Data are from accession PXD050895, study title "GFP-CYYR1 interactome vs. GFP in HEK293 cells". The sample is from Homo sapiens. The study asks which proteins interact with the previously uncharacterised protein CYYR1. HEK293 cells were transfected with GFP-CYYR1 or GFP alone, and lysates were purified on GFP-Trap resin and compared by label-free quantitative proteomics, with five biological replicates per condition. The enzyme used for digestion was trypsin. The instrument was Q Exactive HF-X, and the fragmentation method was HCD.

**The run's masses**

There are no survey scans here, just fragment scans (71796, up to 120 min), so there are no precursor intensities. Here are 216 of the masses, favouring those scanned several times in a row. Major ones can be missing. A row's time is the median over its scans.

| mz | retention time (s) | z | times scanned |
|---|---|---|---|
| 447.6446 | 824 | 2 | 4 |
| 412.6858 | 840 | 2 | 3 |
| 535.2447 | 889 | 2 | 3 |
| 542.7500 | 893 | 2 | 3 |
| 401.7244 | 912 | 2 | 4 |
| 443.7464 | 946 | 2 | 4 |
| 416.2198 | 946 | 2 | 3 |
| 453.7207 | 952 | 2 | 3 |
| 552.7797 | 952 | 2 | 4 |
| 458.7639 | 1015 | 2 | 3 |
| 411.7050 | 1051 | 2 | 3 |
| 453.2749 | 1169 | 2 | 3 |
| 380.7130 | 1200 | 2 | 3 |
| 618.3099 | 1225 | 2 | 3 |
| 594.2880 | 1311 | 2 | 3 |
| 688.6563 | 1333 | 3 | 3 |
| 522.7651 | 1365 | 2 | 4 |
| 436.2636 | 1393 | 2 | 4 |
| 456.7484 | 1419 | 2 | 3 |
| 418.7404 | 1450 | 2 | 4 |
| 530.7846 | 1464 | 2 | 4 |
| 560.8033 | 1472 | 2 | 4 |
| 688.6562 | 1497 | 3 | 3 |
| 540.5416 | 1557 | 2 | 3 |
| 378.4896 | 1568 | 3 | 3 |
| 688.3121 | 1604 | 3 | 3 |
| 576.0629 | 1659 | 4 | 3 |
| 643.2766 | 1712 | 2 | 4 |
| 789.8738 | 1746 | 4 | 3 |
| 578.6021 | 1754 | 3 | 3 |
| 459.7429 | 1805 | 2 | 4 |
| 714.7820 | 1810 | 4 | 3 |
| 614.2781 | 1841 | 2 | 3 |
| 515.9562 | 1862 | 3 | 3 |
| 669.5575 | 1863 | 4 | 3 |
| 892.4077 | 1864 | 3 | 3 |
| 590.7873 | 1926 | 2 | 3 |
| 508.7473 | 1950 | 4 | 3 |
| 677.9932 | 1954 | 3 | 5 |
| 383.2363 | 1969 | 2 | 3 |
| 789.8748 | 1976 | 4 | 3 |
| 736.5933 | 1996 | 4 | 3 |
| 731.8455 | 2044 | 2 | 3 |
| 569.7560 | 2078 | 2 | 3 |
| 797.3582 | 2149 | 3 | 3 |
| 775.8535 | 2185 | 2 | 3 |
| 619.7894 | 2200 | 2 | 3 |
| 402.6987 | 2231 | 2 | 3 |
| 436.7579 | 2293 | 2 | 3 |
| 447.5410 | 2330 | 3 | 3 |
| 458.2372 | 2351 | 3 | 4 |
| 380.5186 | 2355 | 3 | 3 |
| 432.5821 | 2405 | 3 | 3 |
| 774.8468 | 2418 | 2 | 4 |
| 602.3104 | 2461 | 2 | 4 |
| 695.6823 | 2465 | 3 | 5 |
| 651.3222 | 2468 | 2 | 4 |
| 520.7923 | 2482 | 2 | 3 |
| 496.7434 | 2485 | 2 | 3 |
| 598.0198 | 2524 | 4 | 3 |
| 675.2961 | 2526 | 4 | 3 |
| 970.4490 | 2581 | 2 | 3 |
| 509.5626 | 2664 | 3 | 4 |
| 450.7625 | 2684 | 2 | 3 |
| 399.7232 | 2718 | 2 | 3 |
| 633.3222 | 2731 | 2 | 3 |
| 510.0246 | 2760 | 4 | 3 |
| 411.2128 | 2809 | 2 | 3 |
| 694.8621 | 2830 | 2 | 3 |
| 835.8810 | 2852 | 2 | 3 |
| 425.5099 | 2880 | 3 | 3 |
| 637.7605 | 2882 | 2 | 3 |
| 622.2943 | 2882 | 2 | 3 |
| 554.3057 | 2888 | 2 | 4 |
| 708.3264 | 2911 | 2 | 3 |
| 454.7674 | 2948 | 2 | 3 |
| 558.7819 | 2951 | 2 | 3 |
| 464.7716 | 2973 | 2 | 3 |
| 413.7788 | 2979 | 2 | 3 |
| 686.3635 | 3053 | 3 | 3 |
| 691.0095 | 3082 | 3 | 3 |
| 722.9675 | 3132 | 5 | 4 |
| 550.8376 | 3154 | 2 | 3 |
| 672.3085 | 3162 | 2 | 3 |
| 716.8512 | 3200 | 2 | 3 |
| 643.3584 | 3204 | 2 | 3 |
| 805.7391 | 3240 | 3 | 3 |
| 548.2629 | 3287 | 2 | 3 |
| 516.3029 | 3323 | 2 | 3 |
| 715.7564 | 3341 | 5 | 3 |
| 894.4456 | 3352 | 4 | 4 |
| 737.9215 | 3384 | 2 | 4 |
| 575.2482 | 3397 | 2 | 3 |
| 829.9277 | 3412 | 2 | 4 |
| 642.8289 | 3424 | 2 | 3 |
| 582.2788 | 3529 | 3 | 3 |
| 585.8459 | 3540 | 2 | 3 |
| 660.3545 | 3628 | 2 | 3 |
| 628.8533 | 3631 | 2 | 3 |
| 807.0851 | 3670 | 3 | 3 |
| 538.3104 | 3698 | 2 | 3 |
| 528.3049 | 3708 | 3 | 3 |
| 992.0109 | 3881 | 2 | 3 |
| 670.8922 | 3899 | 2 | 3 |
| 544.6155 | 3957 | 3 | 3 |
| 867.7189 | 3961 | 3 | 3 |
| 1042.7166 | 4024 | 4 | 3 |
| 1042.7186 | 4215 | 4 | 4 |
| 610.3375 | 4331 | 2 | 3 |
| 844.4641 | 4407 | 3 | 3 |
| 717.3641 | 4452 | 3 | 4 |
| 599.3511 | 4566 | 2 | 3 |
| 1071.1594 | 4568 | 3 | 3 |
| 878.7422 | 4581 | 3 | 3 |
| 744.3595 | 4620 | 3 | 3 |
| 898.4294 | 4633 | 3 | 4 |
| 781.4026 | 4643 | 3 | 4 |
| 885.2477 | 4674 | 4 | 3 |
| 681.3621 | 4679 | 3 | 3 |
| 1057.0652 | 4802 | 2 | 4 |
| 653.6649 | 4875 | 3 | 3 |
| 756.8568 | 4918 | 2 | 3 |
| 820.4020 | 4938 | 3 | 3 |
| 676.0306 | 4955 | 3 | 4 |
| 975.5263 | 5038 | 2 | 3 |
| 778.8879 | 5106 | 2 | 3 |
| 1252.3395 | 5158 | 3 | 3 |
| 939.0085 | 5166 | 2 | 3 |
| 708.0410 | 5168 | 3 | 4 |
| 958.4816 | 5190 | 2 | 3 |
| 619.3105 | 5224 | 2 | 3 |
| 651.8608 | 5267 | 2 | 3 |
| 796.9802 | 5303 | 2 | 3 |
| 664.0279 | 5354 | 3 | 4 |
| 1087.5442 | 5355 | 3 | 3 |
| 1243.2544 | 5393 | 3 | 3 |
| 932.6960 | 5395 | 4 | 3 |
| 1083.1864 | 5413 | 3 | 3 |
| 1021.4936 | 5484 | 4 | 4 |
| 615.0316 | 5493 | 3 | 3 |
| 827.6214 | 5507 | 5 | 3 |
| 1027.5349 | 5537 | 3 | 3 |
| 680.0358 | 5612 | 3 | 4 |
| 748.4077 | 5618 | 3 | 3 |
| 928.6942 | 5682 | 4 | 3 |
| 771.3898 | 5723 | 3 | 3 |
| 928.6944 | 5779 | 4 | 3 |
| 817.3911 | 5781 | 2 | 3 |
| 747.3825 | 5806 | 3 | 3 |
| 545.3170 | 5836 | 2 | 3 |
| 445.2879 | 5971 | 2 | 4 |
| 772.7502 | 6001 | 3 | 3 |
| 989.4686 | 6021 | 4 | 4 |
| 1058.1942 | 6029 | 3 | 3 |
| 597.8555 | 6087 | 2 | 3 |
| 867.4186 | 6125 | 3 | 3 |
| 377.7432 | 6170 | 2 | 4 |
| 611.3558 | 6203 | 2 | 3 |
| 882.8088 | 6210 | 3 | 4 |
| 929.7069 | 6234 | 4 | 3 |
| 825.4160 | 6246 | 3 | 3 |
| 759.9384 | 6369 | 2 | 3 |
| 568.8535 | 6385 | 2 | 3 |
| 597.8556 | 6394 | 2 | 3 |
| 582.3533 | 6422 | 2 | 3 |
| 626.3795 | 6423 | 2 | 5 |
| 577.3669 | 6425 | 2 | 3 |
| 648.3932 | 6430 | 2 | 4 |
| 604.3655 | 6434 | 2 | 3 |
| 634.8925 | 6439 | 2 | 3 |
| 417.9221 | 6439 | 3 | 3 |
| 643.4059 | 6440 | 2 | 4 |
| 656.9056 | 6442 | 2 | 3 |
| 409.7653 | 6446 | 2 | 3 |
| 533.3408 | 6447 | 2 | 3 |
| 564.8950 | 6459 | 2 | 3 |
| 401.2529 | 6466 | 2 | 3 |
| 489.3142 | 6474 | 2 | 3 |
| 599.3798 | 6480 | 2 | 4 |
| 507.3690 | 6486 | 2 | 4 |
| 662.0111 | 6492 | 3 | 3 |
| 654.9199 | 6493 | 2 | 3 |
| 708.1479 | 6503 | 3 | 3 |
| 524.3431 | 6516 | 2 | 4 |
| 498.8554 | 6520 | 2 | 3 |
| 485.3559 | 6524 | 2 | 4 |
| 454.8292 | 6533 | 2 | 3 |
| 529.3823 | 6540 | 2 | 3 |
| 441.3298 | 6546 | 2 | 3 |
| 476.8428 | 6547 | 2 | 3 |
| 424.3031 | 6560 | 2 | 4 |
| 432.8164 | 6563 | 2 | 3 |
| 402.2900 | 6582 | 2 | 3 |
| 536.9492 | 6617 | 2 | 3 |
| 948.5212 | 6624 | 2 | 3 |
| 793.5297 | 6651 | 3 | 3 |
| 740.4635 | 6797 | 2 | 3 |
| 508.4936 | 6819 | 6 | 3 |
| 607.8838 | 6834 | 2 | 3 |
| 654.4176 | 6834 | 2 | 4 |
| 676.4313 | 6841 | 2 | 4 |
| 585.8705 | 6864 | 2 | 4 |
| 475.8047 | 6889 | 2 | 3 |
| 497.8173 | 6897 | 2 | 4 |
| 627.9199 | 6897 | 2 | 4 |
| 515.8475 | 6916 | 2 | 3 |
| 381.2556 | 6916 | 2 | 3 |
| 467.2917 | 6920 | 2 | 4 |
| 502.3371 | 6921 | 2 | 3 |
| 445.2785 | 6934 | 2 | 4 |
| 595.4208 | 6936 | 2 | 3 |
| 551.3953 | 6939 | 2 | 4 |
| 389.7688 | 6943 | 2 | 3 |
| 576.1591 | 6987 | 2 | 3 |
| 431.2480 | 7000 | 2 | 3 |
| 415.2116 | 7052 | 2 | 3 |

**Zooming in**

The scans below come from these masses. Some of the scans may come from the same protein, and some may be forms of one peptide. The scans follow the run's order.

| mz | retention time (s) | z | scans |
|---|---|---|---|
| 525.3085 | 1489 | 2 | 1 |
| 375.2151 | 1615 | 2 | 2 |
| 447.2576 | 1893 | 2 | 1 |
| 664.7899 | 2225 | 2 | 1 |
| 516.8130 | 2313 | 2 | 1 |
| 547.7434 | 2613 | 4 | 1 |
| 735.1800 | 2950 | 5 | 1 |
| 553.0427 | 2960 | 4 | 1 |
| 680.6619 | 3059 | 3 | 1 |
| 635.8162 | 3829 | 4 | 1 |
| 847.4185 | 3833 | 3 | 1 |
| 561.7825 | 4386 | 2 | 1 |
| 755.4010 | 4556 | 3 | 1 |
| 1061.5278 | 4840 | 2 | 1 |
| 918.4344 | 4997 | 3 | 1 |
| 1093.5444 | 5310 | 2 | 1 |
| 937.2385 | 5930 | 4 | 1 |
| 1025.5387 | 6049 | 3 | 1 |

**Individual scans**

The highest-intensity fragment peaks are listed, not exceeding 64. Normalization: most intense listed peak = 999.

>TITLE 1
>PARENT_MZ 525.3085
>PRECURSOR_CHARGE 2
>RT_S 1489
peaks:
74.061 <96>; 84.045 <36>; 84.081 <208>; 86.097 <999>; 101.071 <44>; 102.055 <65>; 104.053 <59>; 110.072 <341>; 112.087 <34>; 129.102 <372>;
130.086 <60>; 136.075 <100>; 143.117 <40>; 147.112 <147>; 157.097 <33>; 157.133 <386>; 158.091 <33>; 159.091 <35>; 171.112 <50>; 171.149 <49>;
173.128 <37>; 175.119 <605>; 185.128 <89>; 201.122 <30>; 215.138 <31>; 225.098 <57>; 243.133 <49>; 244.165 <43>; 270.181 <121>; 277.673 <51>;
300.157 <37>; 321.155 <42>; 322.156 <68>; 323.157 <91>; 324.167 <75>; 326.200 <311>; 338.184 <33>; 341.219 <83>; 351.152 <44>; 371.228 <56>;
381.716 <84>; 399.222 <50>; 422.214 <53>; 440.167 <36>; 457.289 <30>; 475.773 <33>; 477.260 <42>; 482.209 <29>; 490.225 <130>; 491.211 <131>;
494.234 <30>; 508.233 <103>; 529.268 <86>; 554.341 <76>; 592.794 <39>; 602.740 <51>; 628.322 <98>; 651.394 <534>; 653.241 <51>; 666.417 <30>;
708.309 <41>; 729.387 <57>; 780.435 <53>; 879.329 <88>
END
Assignment: VGLEPPPGKR [99%]
Assigned peaks: 84.045: immonium E-H2O, 84.081: immonium K-NH3, 86.097: immonium L/I, 102.055: immonium E, 112.087: immonium R-NH3, 129.102: a2, 143.117: int. GL-CO, 157.097: b2, 158.091: y1-NH3, 171.112: int. GL, 175.119: y1, 215.138: int. LE-CO, 243.133: int. LE, 270.181: b3, 277.673: y5++, 300.157: int. GLE, 326.200: y6++, 371.228: a4, 381.716: y7-H2O++, 399.222: b4, 457.289: y4, 475.773: y9++, 554.341: y5, 651.394: y6, 729.387: b8-H2O, 780.435: y7

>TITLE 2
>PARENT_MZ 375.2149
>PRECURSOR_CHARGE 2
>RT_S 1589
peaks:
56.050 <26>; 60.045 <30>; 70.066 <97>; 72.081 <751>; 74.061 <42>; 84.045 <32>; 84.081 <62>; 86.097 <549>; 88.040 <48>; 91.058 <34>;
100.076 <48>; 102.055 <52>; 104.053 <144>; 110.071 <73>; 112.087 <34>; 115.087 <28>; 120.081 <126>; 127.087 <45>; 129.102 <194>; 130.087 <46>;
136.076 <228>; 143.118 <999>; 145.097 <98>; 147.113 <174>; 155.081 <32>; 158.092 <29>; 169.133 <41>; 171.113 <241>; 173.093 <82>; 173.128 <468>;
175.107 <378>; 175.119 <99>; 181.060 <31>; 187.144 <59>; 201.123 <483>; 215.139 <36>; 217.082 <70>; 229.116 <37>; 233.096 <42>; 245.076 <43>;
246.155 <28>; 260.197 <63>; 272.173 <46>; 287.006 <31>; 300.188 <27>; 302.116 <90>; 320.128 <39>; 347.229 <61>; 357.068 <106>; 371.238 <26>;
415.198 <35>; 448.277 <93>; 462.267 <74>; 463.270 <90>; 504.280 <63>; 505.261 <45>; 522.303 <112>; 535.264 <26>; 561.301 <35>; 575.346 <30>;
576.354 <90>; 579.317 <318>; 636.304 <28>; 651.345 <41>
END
Assignment: AVMTSIK [99%]
Assigned peaks: 60.045: immonium S, 72.081: immonium V, 74.061: immonium T, 84.081: immonium K-NH3, 86.097: immonium L/I, 104.053: immonium M, 129.102: y1-H2O, 130.087: y1-NH3, 143.118: a2, 147.113: y1, 171.113: b2, 173.128: int. SI-CO, 201.123: int. SI, 233.096: int. MT, 260.197: y2, 302.116: int. MTS-H2O, 320.128: int. MTS, 347.229: y3, 448.277: y4, 561.301: y5-H2O, 579.317: y5

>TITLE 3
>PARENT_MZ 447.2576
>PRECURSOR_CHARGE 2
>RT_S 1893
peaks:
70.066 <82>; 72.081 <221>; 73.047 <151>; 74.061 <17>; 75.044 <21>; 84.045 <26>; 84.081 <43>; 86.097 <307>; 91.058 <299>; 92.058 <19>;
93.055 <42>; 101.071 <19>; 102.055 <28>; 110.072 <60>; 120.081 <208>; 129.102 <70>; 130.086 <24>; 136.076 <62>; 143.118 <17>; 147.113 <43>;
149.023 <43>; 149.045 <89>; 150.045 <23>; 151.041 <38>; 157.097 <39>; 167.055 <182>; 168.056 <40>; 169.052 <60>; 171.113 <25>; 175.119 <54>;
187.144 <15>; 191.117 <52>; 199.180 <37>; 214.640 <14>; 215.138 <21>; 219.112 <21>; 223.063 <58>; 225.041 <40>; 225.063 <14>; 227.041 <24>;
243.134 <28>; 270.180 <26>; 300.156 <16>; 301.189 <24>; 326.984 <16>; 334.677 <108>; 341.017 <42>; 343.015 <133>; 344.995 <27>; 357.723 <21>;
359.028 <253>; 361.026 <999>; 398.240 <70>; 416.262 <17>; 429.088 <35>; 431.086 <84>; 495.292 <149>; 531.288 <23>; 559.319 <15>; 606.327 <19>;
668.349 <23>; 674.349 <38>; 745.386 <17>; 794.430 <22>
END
Relative to scan 1, the neutral mass is about 156.10 Da lighter. Shared peaks include scan 1's b2 and b3. Shifted by that mass: that scan's y4 to 301.189 (y3 here), y5 to 398.240 (y4 here), y6 to 495.292 (y5 here).
Assignment: VGLEPPPGK [99%]
Assigned peaks: 70.066: immonium P, 72.081: immonium V, 84.045: immonium E-H2O, 84.081: immonium K-NH3, 86.097: immonium L/I, 102.055: immonium E, 129.102: a2, 130.086: y1-NH3, 147.113: y1, 157.097: b2, 270.180: b3, 300.156: int. GLE, 301.189: y3, 398.240: y4, 495.292: y5, 606.327: y6-H2O, 794.430: y8

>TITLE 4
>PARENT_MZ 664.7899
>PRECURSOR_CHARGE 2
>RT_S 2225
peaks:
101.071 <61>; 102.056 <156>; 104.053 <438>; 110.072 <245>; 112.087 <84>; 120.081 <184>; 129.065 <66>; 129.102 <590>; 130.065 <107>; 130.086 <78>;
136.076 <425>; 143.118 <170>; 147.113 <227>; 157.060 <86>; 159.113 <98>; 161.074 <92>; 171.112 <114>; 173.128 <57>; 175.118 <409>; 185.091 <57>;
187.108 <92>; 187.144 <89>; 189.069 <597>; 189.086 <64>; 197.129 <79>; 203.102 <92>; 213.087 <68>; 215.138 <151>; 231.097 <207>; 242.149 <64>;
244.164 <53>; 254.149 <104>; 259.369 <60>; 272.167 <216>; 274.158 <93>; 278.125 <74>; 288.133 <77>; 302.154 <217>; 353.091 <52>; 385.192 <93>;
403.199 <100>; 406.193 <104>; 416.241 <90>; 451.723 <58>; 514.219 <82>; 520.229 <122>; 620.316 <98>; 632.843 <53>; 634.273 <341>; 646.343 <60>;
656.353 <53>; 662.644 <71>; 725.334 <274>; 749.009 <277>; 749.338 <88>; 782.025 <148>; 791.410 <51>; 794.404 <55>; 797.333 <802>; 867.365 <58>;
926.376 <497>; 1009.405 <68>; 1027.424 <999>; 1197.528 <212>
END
Assignment: MGITEYNNQCR [99%]
Assigned peaks: 101.071: immonium Q, 102.056: immonium E, 104.053: immonium M, 112.087: immonium R-NH3, 136.076: immonium Y, 143.118: int. GI-CO, 161.074: a2, 171.112: int. GI, 175.118: y1, 187.144: int. IT-CO, 189.069: b2, 197.129: int. IT-H2O, 203.102: int. TE-CO, 213.087: int. TE-H2O, 215.138: int. IT, 231.097: int. TE, 274.158: a3, 278.125: y2, 302.154: b3, 385.192: b4-H2O, 403.199: b4, 514.219: y8++, 520.229: y4, 634.273: y5, 797.333: y6, 926.376: y7, 1009.405: y8-H2O, 1027.424: y8, 1197.528: y10

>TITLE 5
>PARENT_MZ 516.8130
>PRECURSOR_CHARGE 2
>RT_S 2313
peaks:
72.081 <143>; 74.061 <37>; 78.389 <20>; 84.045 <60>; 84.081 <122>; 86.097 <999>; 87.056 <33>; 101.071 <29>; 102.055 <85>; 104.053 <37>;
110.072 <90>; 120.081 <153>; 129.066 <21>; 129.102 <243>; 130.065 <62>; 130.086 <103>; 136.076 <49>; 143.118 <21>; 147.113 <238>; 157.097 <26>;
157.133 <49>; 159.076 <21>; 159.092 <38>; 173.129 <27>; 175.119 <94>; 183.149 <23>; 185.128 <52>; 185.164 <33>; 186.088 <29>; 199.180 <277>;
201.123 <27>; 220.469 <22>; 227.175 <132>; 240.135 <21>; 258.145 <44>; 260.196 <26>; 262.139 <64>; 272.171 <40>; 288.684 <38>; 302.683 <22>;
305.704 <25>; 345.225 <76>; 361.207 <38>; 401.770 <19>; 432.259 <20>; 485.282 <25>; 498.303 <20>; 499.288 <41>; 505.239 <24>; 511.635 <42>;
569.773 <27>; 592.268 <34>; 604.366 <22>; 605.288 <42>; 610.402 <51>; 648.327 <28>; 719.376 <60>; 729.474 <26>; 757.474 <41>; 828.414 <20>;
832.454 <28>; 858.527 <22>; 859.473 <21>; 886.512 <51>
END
Assignment: VRLIQFEK [80%]
Assigned peaks: 72.081: immonium V, 84.045: immonium E-H2O, 84.081: immonium K-NH3, 86.097: immonium L/I, 101.071: immonium Q, 102.055: immonium E, 120.081: immonium F, 129.102: y1-H2O, 130.086: y1-NH3, 147.113: y1, 199.180: int. LI-CO, 227.175: int. LI, 258.145: y2-H2O, 305.704: b5++, 610.402: b5, 729.474: a6, 757.474: b6, 886.512: b7

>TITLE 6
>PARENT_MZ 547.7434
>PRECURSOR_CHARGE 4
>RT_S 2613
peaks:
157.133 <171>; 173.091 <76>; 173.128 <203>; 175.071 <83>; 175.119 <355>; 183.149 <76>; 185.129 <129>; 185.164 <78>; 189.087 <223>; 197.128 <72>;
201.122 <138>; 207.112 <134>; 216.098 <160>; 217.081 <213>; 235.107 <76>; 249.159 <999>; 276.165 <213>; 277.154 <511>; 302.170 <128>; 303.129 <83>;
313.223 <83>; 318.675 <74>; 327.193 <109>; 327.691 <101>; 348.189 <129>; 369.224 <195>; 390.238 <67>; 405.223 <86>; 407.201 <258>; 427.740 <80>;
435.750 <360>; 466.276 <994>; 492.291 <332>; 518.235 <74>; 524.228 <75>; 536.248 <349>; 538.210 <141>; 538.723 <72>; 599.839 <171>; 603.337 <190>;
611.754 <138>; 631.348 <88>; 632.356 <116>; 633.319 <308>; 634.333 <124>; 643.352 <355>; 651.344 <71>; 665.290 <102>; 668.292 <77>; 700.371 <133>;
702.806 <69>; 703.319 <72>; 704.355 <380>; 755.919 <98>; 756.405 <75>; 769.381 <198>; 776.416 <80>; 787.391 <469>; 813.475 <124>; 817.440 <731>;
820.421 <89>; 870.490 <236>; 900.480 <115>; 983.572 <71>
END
Assignment: SEEDGKEYHFISTEEMTR [99%]
Assigned peaks: 175.119: y1, 189.087: a2, 217.081: b2, 276.165: y2, 407.201: y3, 518.235: y4-H2O, 536.248: y4, 538.210: b9++, 611.754: b10++, 665.290: y5, 668.292: b11++, 702.806: b12-H2O++
Another precursor seems to contribute: KLASQGDSISSQLGPIHPPPR, 4+, precursor 547.05. Ions: 313.223: b3, 369.224: y3, 466.276: y4, 603.337: y5, 787.391: b8, 870.490: y8, 983.572: y9

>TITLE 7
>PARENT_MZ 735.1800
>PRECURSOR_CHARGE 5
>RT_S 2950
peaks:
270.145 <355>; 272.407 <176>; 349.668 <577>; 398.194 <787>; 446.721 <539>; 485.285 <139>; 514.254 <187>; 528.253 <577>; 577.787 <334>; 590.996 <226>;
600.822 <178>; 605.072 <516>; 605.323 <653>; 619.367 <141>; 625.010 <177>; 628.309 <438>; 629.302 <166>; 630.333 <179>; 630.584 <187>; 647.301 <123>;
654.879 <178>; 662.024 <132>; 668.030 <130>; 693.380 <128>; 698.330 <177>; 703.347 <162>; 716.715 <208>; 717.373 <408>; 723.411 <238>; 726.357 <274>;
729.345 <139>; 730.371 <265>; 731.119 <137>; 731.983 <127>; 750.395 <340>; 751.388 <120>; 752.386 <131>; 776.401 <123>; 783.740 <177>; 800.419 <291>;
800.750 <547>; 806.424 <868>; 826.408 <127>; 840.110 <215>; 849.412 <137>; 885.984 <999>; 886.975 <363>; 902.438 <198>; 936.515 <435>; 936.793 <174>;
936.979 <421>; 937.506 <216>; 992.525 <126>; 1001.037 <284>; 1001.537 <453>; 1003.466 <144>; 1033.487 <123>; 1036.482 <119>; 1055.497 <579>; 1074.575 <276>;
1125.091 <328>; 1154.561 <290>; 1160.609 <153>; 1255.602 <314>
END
Assignment: MSREPPPPYVTPATFETPEVHAGTGVVGNKPRPR [90%]
Assigned peaks: 270.145: int. TPA, 349.668: b6++, 398.194: b7++, 446.721: b8++, 528.253: b9++, 577.787: b10++, 590.996: y17+++, 619.367: y12++, 628.309: b11++, 647.301: int. PATFET, 654.879: y13++, 698.330: b6, 703.347: b13-H2O++, 716.715: y20+++, 723.411: y14++, 750.395: y21+++, 806.424: y23+++, 840.110: y24+++, 885.984: y17++, 936.515: y18++, 992.525: y19-NH3++, 1001.037: y19++, 1001.537: y19++ M+1, 1055.497: b9, 1074.575: y20++, 1125.091: y21++, 1154.561: b10, 1160.609: y22++, 1255.602: b11

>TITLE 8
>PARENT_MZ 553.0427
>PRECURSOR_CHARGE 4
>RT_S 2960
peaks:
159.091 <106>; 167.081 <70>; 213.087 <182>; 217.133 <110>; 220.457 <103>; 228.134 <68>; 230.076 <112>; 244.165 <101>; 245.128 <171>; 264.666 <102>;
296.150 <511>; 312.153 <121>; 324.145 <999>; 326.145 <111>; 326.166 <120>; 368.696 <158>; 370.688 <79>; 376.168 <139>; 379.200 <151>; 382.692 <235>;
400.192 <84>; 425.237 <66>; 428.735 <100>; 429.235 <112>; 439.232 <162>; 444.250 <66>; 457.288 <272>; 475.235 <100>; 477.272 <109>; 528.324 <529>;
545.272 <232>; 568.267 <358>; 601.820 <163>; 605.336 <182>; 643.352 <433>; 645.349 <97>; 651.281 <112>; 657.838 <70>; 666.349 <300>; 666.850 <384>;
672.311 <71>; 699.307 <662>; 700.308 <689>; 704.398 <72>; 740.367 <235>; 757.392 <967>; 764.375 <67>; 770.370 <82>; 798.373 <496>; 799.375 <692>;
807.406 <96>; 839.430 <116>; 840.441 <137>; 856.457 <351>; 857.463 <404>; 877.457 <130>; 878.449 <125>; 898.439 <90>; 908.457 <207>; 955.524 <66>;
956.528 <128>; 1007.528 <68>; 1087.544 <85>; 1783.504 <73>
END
Assignment: ENRNHLLPDIVTCVQSSRK [99%]
Assigned peaks: 326.145: b5++, 382.692: b6++, 400.192: b3, 439.232: b7++, 477.272: y4, 545.272: b9++, 601.820: b10++, 605.336: y5, 651.281: b5, 657.838: y12-H2O++, 666.850: y12++, 704.398: y6, 764.375: b6, 807.406: y7, 877.457: b7, 908.457: y8, 1007.528: y9
Another precursor seems to contribute: HWPFMVVNDAGRPK, 3+, precursor 551.95. Ions: 244.165: y2, 324.145: b2, 457.288: y4, 528.324: y5, 568.267: b4, 643.352: y6, 699.307: b5, 757.392: y7, 798.373: b6, 856.457: y8, 955.524: y9

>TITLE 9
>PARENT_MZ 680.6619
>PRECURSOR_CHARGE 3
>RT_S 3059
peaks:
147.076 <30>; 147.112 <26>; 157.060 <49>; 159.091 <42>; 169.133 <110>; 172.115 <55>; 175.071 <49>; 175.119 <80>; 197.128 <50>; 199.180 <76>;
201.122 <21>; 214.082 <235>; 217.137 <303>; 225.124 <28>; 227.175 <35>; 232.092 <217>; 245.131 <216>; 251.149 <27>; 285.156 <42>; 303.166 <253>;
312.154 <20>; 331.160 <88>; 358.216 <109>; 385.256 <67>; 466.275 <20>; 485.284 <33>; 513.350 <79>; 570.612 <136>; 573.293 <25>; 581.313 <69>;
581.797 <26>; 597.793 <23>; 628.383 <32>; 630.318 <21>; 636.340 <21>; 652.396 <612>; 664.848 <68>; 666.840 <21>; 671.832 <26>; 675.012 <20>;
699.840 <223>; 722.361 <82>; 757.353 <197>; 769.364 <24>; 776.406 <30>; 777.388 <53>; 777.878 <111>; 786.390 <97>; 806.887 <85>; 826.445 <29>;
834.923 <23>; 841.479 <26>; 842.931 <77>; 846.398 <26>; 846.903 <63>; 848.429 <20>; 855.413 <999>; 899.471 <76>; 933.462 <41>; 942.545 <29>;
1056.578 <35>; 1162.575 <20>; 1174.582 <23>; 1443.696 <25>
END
Assignment: SSGVPVDGFYTEEVRQGGR [90%]
Assigned peaks: 147.076: a2, 157.060: b2-H2O, 169.133: int. VP-CO, 175.071: b2, 175.119: y1, 197.128: int. VP, 214.082: b3-H2O, 232.092: b3, 303.166: a4, 312.154: int. PVD, 331.160: b4, 597.793: y10++, 699.840: y12++, 757.353: y13++, 806.887: y14++, 846.398: b9, 846.903: y15-NH3++, 855.413: y15++, 933.462: y17++
Another precursor seems to contribute: MILIQDGSQNTNVDKPLR, 3+, precursor 681.36. Ions: 245.131: b2, 358.216: b3, 385.256: y3, 513.350: y4, 1056.578: y9

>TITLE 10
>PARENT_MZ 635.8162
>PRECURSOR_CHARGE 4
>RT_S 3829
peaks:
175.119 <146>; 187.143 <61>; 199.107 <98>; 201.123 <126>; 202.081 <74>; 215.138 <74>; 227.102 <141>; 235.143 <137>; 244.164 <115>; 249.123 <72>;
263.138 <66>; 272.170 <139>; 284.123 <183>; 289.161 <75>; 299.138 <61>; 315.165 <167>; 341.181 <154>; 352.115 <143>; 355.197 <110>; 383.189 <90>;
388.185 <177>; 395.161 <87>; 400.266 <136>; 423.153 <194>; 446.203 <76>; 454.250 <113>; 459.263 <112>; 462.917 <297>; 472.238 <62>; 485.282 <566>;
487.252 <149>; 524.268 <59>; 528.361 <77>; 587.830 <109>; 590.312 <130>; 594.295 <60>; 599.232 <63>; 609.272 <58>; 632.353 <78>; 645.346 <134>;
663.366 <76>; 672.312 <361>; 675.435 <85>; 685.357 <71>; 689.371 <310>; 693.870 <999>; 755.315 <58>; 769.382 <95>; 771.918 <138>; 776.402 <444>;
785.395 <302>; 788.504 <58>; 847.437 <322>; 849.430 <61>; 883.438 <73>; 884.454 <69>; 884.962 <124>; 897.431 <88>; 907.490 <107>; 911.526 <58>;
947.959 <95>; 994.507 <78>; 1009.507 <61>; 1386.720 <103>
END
Assignment: NSLMYYPEGVPDEEQLFKKPR [99%]
Assigned peaks: 175.119: y1, 202.081: b2, 272.170: y2, 284.123: int. PEG, 315.165: b3, 383.189: int. PEGV, 400.266: y3, 446.203: b4, 462.917: y11+++, 528.361: y4, 587.830: y9++, 590.312: y15+++, 599.232: int. PDEEQ, 609.272: b5, 645.346: y10++, 675.435: y5, 685.357: y11-NH3++, 693.870: y11++, 755.315: b6-NH3, 771.918: y13++, 788.504: y6, 884.962: y15++, 1386.720: y11

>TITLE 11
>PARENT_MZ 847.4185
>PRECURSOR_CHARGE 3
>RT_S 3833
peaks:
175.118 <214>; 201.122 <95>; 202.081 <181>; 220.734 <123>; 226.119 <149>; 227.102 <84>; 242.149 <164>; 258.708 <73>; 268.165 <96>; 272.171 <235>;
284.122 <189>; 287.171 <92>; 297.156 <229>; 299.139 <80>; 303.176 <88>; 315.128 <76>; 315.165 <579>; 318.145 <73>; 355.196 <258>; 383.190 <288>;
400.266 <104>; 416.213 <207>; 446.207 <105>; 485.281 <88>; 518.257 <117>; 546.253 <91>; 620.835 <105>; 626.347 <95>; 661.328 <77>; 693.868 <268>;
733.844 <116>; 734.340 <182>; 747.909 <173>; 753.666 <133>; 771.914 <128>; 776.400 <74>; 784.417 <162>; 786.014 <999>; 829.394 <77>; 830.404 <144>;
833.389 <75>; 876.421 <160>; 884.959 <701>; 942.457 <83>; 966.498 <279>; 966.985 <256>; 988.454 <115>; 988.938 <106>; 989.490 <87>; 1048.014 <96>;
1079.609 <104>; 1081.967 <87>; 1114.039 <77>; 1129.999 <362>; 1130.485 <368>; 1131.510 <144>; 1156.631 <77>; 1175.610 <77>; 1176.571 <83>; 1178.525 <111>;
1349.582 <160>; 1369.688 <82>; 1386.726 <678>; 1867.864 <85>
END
Same neutral mass as scan 10, in a different charge state and at about the same time. Shared peaks include that scan's b4, y1, y2, y3, y11, y11++, y13++ and y15++.
Assignment: NSLMYYPEGVPDEEQLFKKPR [99%]
Assigned peaks: 175.118: y1, 202.081: b2, 272.171: y2, 284.122: int. PEG, 287.171: a3, 297.156: b3-H2O, 315.165: b3, 383.190: int. PEGV, 400.266: y3, 446.207: b4, 518.257: int. EQLF, 693.868: y11++, 771.914: y13++, 884.959: y15++, 966.498: y16++, 1048.014: y17++, 1156.631: y9-H2O, 1349.582: b12-NH3, 1369.688: y11-NH3, 1386.726: y11

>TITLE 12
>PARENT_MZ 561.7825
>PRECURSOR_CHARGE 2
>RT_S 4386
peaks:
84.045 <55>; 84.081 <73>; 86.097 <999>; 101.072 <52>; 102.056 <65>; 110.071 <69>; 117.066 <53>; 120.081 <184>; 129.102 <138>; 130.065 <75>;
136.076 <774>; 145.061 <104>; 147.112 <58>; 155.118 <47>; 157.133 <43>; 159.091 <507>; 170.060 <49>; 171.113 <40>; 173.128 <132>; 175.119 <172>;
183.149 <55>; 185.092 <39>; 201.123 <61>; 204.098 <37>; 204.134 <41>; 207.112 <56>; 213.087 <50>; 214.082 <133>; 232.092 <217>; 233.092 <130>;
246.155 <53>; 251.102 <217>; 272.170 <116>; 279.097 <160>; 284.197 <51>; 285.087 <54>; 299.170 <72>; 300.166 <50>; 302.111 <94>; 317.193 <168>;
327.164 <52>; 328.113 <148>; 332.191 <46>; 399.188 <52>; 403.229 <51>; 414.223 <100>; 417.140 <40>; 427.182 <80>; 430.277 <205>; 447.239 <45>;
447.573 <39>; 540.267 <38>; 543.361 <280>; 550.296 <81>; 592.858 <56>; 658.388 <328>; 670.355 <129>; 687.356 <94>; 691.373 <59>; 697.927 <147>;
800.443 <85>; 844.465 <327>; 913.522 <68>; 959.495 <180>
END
Assignment: YDWDLLAAR [99%]
Assigned peaks: 86.097: immonium L/I, 136.076: immonium Y, 159.091: immonium W, 175.119: y1, 246.155: y2, 251.102: a2, 279.097: b2, 300.166: y3-NH3, 302.111: int. DW, 317.193: y3, 414.223: y7-NH3++, 417.140: int. DWD, 430.277: y4, 543.361: y5, 658.388: y6, 844.465: y7, 959.495: y8

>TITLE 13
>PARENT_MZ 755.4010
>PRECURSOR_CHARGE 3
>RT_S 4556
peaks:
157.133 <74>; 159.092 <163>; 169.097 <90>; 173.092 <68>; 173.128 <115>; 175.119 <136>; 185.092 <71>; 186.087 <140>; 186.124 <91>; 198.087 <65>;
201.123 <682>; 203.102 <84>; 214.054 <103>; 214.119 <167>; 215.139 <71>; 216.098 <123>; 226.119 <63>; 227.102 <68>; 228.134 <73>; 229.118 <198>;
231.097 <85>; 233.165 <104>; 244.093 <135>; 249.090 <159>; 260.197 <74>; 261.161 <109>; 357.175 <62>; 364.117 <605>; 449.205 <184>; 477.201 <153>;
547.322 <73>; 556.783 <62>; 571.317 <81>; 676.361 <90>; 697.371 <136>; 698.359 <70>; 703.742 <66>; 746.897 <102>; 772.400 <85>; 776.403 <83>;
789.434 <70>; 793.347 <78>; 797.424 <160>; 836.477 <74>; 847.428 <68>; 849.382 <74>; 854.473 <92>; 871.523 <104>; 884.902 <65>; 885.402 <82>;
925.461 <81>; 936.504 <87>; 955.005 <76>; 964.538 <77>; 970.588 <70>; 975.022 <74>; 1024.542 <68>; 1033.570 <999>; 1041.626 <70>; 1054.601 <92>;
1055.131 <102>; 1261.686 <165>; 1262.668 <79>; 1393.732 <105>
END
Assignment: LNEKQSCTVARILHGGMIHR with an M+1 precursor [35%]
Assigned peaks: 175.119: y1, 228.134: b2, 357.175: b3, 797.424: b14++, 1033.570: y9

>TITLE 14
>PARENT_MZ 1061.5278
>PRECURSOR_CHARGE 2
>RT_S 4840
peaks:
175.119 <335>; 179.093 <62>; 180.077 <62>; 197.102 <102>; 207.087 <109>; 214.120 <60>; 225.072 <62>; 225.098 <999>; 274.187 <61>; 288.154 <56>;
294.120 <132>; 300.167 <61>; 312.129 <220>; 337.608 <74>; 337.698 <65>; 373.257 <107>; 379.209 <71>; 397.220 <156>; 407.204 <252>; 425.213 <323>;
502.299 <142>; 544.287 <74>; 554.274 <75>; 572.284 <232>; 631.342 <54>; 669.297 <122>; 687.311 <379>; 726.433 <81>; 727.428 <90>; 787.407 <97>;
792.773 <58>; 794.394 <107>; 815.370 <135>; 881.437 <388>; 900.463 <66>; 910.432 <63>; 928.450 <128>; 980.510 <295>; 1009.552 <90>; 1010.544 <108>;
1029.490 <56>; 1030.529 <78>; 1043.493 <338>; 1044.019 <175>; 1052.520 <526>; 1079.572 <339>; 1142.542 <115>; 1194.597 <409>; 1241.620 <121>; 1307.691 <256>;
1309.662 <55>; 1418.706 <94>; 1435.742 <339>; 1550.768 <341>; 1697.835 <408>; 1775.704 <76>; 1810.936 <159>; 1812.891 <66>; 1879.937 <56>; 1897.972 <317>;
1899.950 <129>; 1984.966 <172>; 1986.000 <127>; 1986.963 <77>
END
Assignment: HSSIFDQLDVVSYEEVVR [99%]
Assigned peaks: 175.119: y1, 197.102: a2, 207.087: b2-H2O, 225.098: b2, 274.187: y2, 288.154: int. SSI, 294.120: b3-H2O, 312.129: b3, 373.257: y3, 397.220: a4, 407.204: b4-H2O, 425.213: b4, 502.299: y4, 544.287: a5, 554.274: b5-H2O, 572.284: b5, 631.342: y5, 669.297: b6-H2O, 687.311: b6, 794.394: y6, 815.370: b7, 881.437: y7, 900.463: a8, 910.432: b8-H2O, 928.450: b8, 980.510: y8, 1043.493: b9, 1052.520: precursor-H2O++, 1079.572: y9, 1142.542: b10, 1194.597: y10, 1241.620: b11, 1307.691: y11, 1418.706: y12-NH3, 1435.742: y12, 1550.768: y13, 1697.835: y14, 1810.936: y15, 1879.937: y16-H2O, 1897.972: y16, 1984.966: y17

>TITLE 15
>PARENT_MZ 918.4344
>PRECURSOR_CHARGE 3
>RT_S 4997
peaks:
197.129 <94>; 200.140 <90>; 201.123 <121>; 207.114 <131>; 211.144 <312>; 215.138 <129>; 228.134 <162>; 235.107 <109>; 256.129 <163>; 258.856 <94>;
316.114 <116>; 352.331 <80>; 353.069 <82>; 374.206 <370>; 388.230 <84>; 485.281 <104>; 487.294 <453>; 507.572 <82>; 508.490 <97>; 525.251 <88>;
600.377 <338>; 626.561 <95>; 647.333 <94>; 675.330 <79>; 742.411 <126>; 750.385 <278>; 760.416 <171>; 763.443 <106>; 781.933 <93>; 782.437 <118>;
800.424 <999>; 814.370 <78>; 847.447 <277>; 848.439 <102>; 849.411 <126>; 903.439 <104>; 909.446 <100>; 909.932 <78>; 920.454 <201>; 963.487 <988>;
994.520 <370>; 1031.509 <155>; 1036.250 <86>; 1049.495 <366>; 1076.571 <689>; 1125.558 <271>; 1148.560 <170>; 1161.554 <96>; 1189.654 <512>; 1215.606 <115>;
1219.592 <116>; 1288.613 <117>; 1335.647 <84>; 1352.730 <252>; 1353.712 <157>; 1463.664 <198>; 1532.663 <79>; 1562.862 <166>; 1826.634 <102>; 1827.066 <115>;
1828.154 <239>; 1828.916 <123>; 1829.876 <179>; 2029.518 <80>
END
Assignment: SFSERELAEVADEYMFSLEENKK with an M+2 precursor [99%]
Assigned peaks: 207.114: a2, 235.107: b2, 316.114: int. ADE, 525.251: b9++, 647.333: y5, 742.411: y6-H2O, 760.416: y6, 847.447: y7, 849.411: b7, 920.454: b8, 994.520: y8, 1049.495: b9, 1125.558: y9, 1148.560: b10, 1219.592: b11, 1288.613: y10, 1463.664: b13

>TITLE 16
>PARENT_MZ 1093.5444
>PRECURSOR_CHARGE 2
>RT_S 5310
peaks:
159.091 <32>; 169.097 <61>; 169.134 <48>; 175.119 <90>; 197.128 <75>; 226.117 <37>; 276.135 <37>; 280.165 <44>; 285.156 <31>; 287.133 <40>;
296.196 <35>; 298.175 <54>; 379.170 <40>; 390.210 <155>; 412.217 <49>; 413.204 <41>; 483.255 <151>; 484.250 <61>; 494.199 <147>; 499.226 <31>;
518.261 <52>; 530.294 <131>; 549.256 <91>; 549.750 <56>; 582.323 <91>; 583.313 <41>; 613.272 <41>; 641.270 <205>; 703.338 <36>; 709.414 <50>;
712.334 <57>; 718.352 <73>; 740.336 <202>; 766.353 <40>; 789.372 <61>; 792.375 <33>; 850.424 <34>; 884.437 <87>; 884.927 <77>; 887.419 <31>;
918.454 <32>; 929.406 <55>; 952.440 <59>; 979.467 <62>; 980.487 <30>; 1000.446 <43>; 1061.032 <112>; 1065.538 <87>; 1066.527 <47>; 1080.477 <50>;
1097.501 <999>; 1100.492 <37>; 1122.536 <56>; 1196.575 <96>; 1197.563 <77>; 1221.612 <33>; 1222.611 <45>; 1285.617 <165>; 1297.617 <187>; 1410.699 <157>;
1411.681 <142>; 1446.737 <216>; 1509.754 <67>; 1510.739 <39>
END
Assignment: (+42.01)-AQHDFVPAWLNFSTPQSAK [90%]
Assigned peaks: 159.091: immonium W, 379.170: b3, 494.199: b4, 530.294: y5, 613.272: a5, 641.270: b5, 740.336: b6, 1446.737: y13
Another precursor seems to contribute: M(+15.99)KEIAEAYLGYPVTNAVITVPAYFNDSQR, 3+, precursor 1092.88. Ions: 175.119: y1, 276.135: b2, 390.210: y3, 518.261: b4, 766.353: y6, 929.406: y7, 952.440: b8, 1000.446: y8, 1097.501: y9, 1196.575: y10, 1285.617: b11, 1297.617: y11, 1410.699: y12

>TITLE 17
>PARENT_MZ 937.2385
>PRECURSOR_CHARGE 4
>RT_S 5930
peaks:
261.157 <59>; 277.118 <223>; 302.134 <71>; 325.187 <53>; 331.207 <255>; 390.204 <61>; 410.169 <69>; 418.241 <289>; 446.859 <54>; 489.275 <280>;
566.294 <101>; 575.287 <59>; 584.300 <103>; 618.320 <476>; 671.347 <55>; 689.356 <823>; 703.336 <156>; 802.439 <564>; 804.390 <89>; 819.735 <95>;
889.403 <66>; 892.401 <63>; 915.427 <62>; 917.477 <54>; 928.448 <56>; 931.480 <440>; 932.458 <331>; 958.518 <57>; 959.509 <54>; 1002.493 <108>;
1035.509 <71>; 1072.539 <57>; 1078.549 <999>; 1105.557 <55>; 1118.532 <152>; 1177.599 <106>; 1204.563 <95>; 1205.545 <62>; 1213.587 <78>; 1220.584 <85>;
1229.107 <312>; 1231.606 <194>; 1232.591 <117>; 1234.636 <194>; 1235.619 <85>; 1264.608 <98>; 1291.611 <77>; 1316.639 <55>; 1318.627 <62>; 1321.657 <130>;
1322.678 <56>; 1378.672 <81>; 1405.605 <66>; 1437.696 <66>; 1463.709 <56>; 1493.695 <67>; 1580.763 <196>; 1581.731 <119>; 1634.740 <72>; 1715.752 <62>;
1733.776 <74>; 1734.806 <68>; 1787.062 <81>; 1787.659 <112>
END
Assignment: TAELSPFIVFIAPTDQGTQTEALQQLQKDSEAIR [60%]
Assigned peaks: 302.134: b3, 819.735: y22+++, 958.518: b9, 1072.539: y19++, 1220.584: y22-NH3++, 1229.107: y22++, 1264.608: y23++
Another precursor seems to contribute: SAAPGSLGYQWLSDGSGVFEIAEASGVR, 3+, precursor 937.79. Ions: 331.207: y3, 418.241: y4, 489.275: y5, 584.300: b7, 618.320: y6, 689.356: y7, 802.439: y8, 931.480: y9, 1078.549: y10, 1231.606: b12, 1234.636: y12, 1318.627: b13, 1321.657: y13, 1634.740: b17

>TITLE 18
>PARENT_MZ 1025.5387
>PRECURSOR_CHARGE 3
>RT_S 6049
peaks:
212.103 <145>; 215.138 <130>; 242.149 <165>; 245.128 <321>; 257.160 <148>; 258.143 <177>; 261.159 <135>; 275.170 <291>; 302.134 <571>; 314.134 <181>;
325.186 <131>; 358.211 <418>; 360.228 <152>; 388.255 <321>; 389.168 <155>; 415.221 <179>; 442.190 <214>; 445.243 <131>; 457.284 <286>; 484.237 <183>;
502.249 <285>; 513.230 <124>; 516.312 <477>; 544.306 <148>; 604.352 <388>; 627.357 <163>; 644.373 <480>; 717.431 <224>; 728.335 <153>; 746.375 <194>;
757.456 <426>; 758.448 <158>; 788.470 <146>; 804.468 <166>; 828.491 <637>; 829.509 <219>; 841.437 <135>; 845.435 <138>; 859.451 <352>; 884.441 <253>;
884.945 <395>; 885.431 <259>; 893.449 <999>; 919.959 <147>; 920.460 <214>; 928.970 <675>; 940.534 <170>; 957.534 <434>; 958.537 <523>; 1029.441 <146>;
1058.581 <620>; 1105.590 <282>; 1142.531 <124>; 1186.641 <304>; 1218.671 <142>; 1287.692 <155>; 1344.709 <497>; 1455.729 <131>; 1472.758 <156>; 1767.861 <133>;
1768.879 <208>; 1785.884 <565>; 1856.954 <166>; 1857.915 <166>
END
Assignment: TAELSPFIVFIAPTDQGTQTEALQQLQK [99%]
Assigned peaks: 242.149: int. LQ, 245.128: int. PF, 257.160: y2-H2O, 258.143: y2-NH3, 261.159: int. FI, 275.170: y2, 302.134: b3, 314.134: int. PTD, 358.211: int. PFI, 360.228: int. FIV, 388.255: y3, 415.221: b4, 442.190: int. PTDQ, 445.243: int. LSPF, 484.237: b5-H2O, 502.249: b5, 516.312: y4, 604.352: int. PFIVF, 644.373: y5, 717.431: int. PFIVFI, 746.375: b7, 757.456: y6, 828.491: y7, 841.437: b8-H2O, 859.451: b8, 884.441: y16-H2O++, 884.945: y16-NH3++, 893.449: y16++, 919.959: y17-H2O++, 920.460: y17-NH3++, 928.970: y17++, 957.534: y8, 958.537: y8 M+1, 1058.581: y9, 1105.590: b10, 1186.641: y10, 1218.671: b11, 1287.692: y11, 1344.709: y12, 1455.729: y13-NH3, 1472.758: y13, 1768.879: y16-NH3, 1785.884: y16

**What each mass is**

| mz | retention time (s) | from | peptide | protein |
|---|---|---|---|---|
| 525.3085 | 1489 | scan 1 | VGLEPPPGKR | NTPCR |
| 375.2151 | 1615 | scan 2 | AVMTSIK | IARS1 |
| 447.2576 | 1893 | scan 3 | VGLEPPPGK | NTPCR |
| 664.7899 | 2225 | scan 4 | MGITEYNNQCR | IARS1 |
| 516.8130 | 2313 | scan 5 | VRLIQFEK (uncertain) | MPP1, if the peptide is right |
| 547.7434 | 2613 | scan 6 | SEEDGKEYHFISTEEMTR | MPP1 |
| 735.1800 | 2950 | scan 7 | MSREPPPPYVTPATFETPEVHAGTGVVGNKPRPR | ESS2 |
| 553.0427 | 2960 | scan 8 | ENRNHLLPDIVTCVQSSRK | NTPCR |
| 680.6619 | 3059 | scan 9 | SSGVPVDGFYTEEVRQGGR | NTPCR |
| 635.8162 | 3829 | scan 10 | NSLMYYPEGVPDEEQLFKKPR | ESS2 |
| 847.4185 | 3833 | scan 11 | NSLMYYPEGVPDEEQLFKKPR | ESS2 |
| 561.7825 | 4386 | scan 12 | YDWDLLAAR | EFTUD2 |
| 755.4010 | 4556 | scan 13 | LNEKQSCTVARILHGGMIHR with an M+1 precursor (only a guess) | MPP1, if the peptide is right |
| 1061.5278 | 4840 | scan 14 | HSSIFDQLDVVSYEEVVR | MPP1 |
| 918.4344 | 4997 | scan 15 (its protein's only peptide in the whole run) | SFSERELAEVADEYMFSLEENKK with an M+2 precursor | KDM4A (rests on one peptide) |
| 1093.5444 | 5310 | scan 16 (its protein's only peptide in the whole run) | (+42.01)-AQHDFVPAWLNFSTPQSAK | GPBP1L1 (rests on one peptide) |
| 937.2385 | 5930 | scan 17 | TAELSPFIVFIAPTDQGTQTEALQQLQKDSEAIR (uncertain) | MPP1, if the peptide is right |
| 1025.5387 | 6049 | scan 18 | TAELSPFIVFIAPTDQGTQTEALQQLQK | MPP1 |

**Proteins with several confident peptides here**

- Scans 1, 3, 8 and 9: 4 peptides of Cancer-related nucleoside-triphosphatase (NTPCR, Q9BSD7). These scans cover residues 28-46, 65-74 and 172-190 of its 190 residues.
- Scans 2 and 4: 2 peptides of Isoleucine--tRNA ligase, cytoplasmic (IARS1, P41252). These scans cover residues 111-121 and 911-917 of its 1262 residues.
- Scans 6, 14 and 18: 3 peptides of 55 kDa erythrocyte membrane protein (MPP1, Q00013). These scans cover residues 259-276, 324-341 and 390-417 of its 466 residues. Scans 5, 13 and 17 may belong here too.
- Scans 7, 10 and 11: 2 peptides of Splicing factor ESS-2 homolog (ESS2, Q96DF8). These scans cover residues 94-127 and 222-242 of its 476 residues.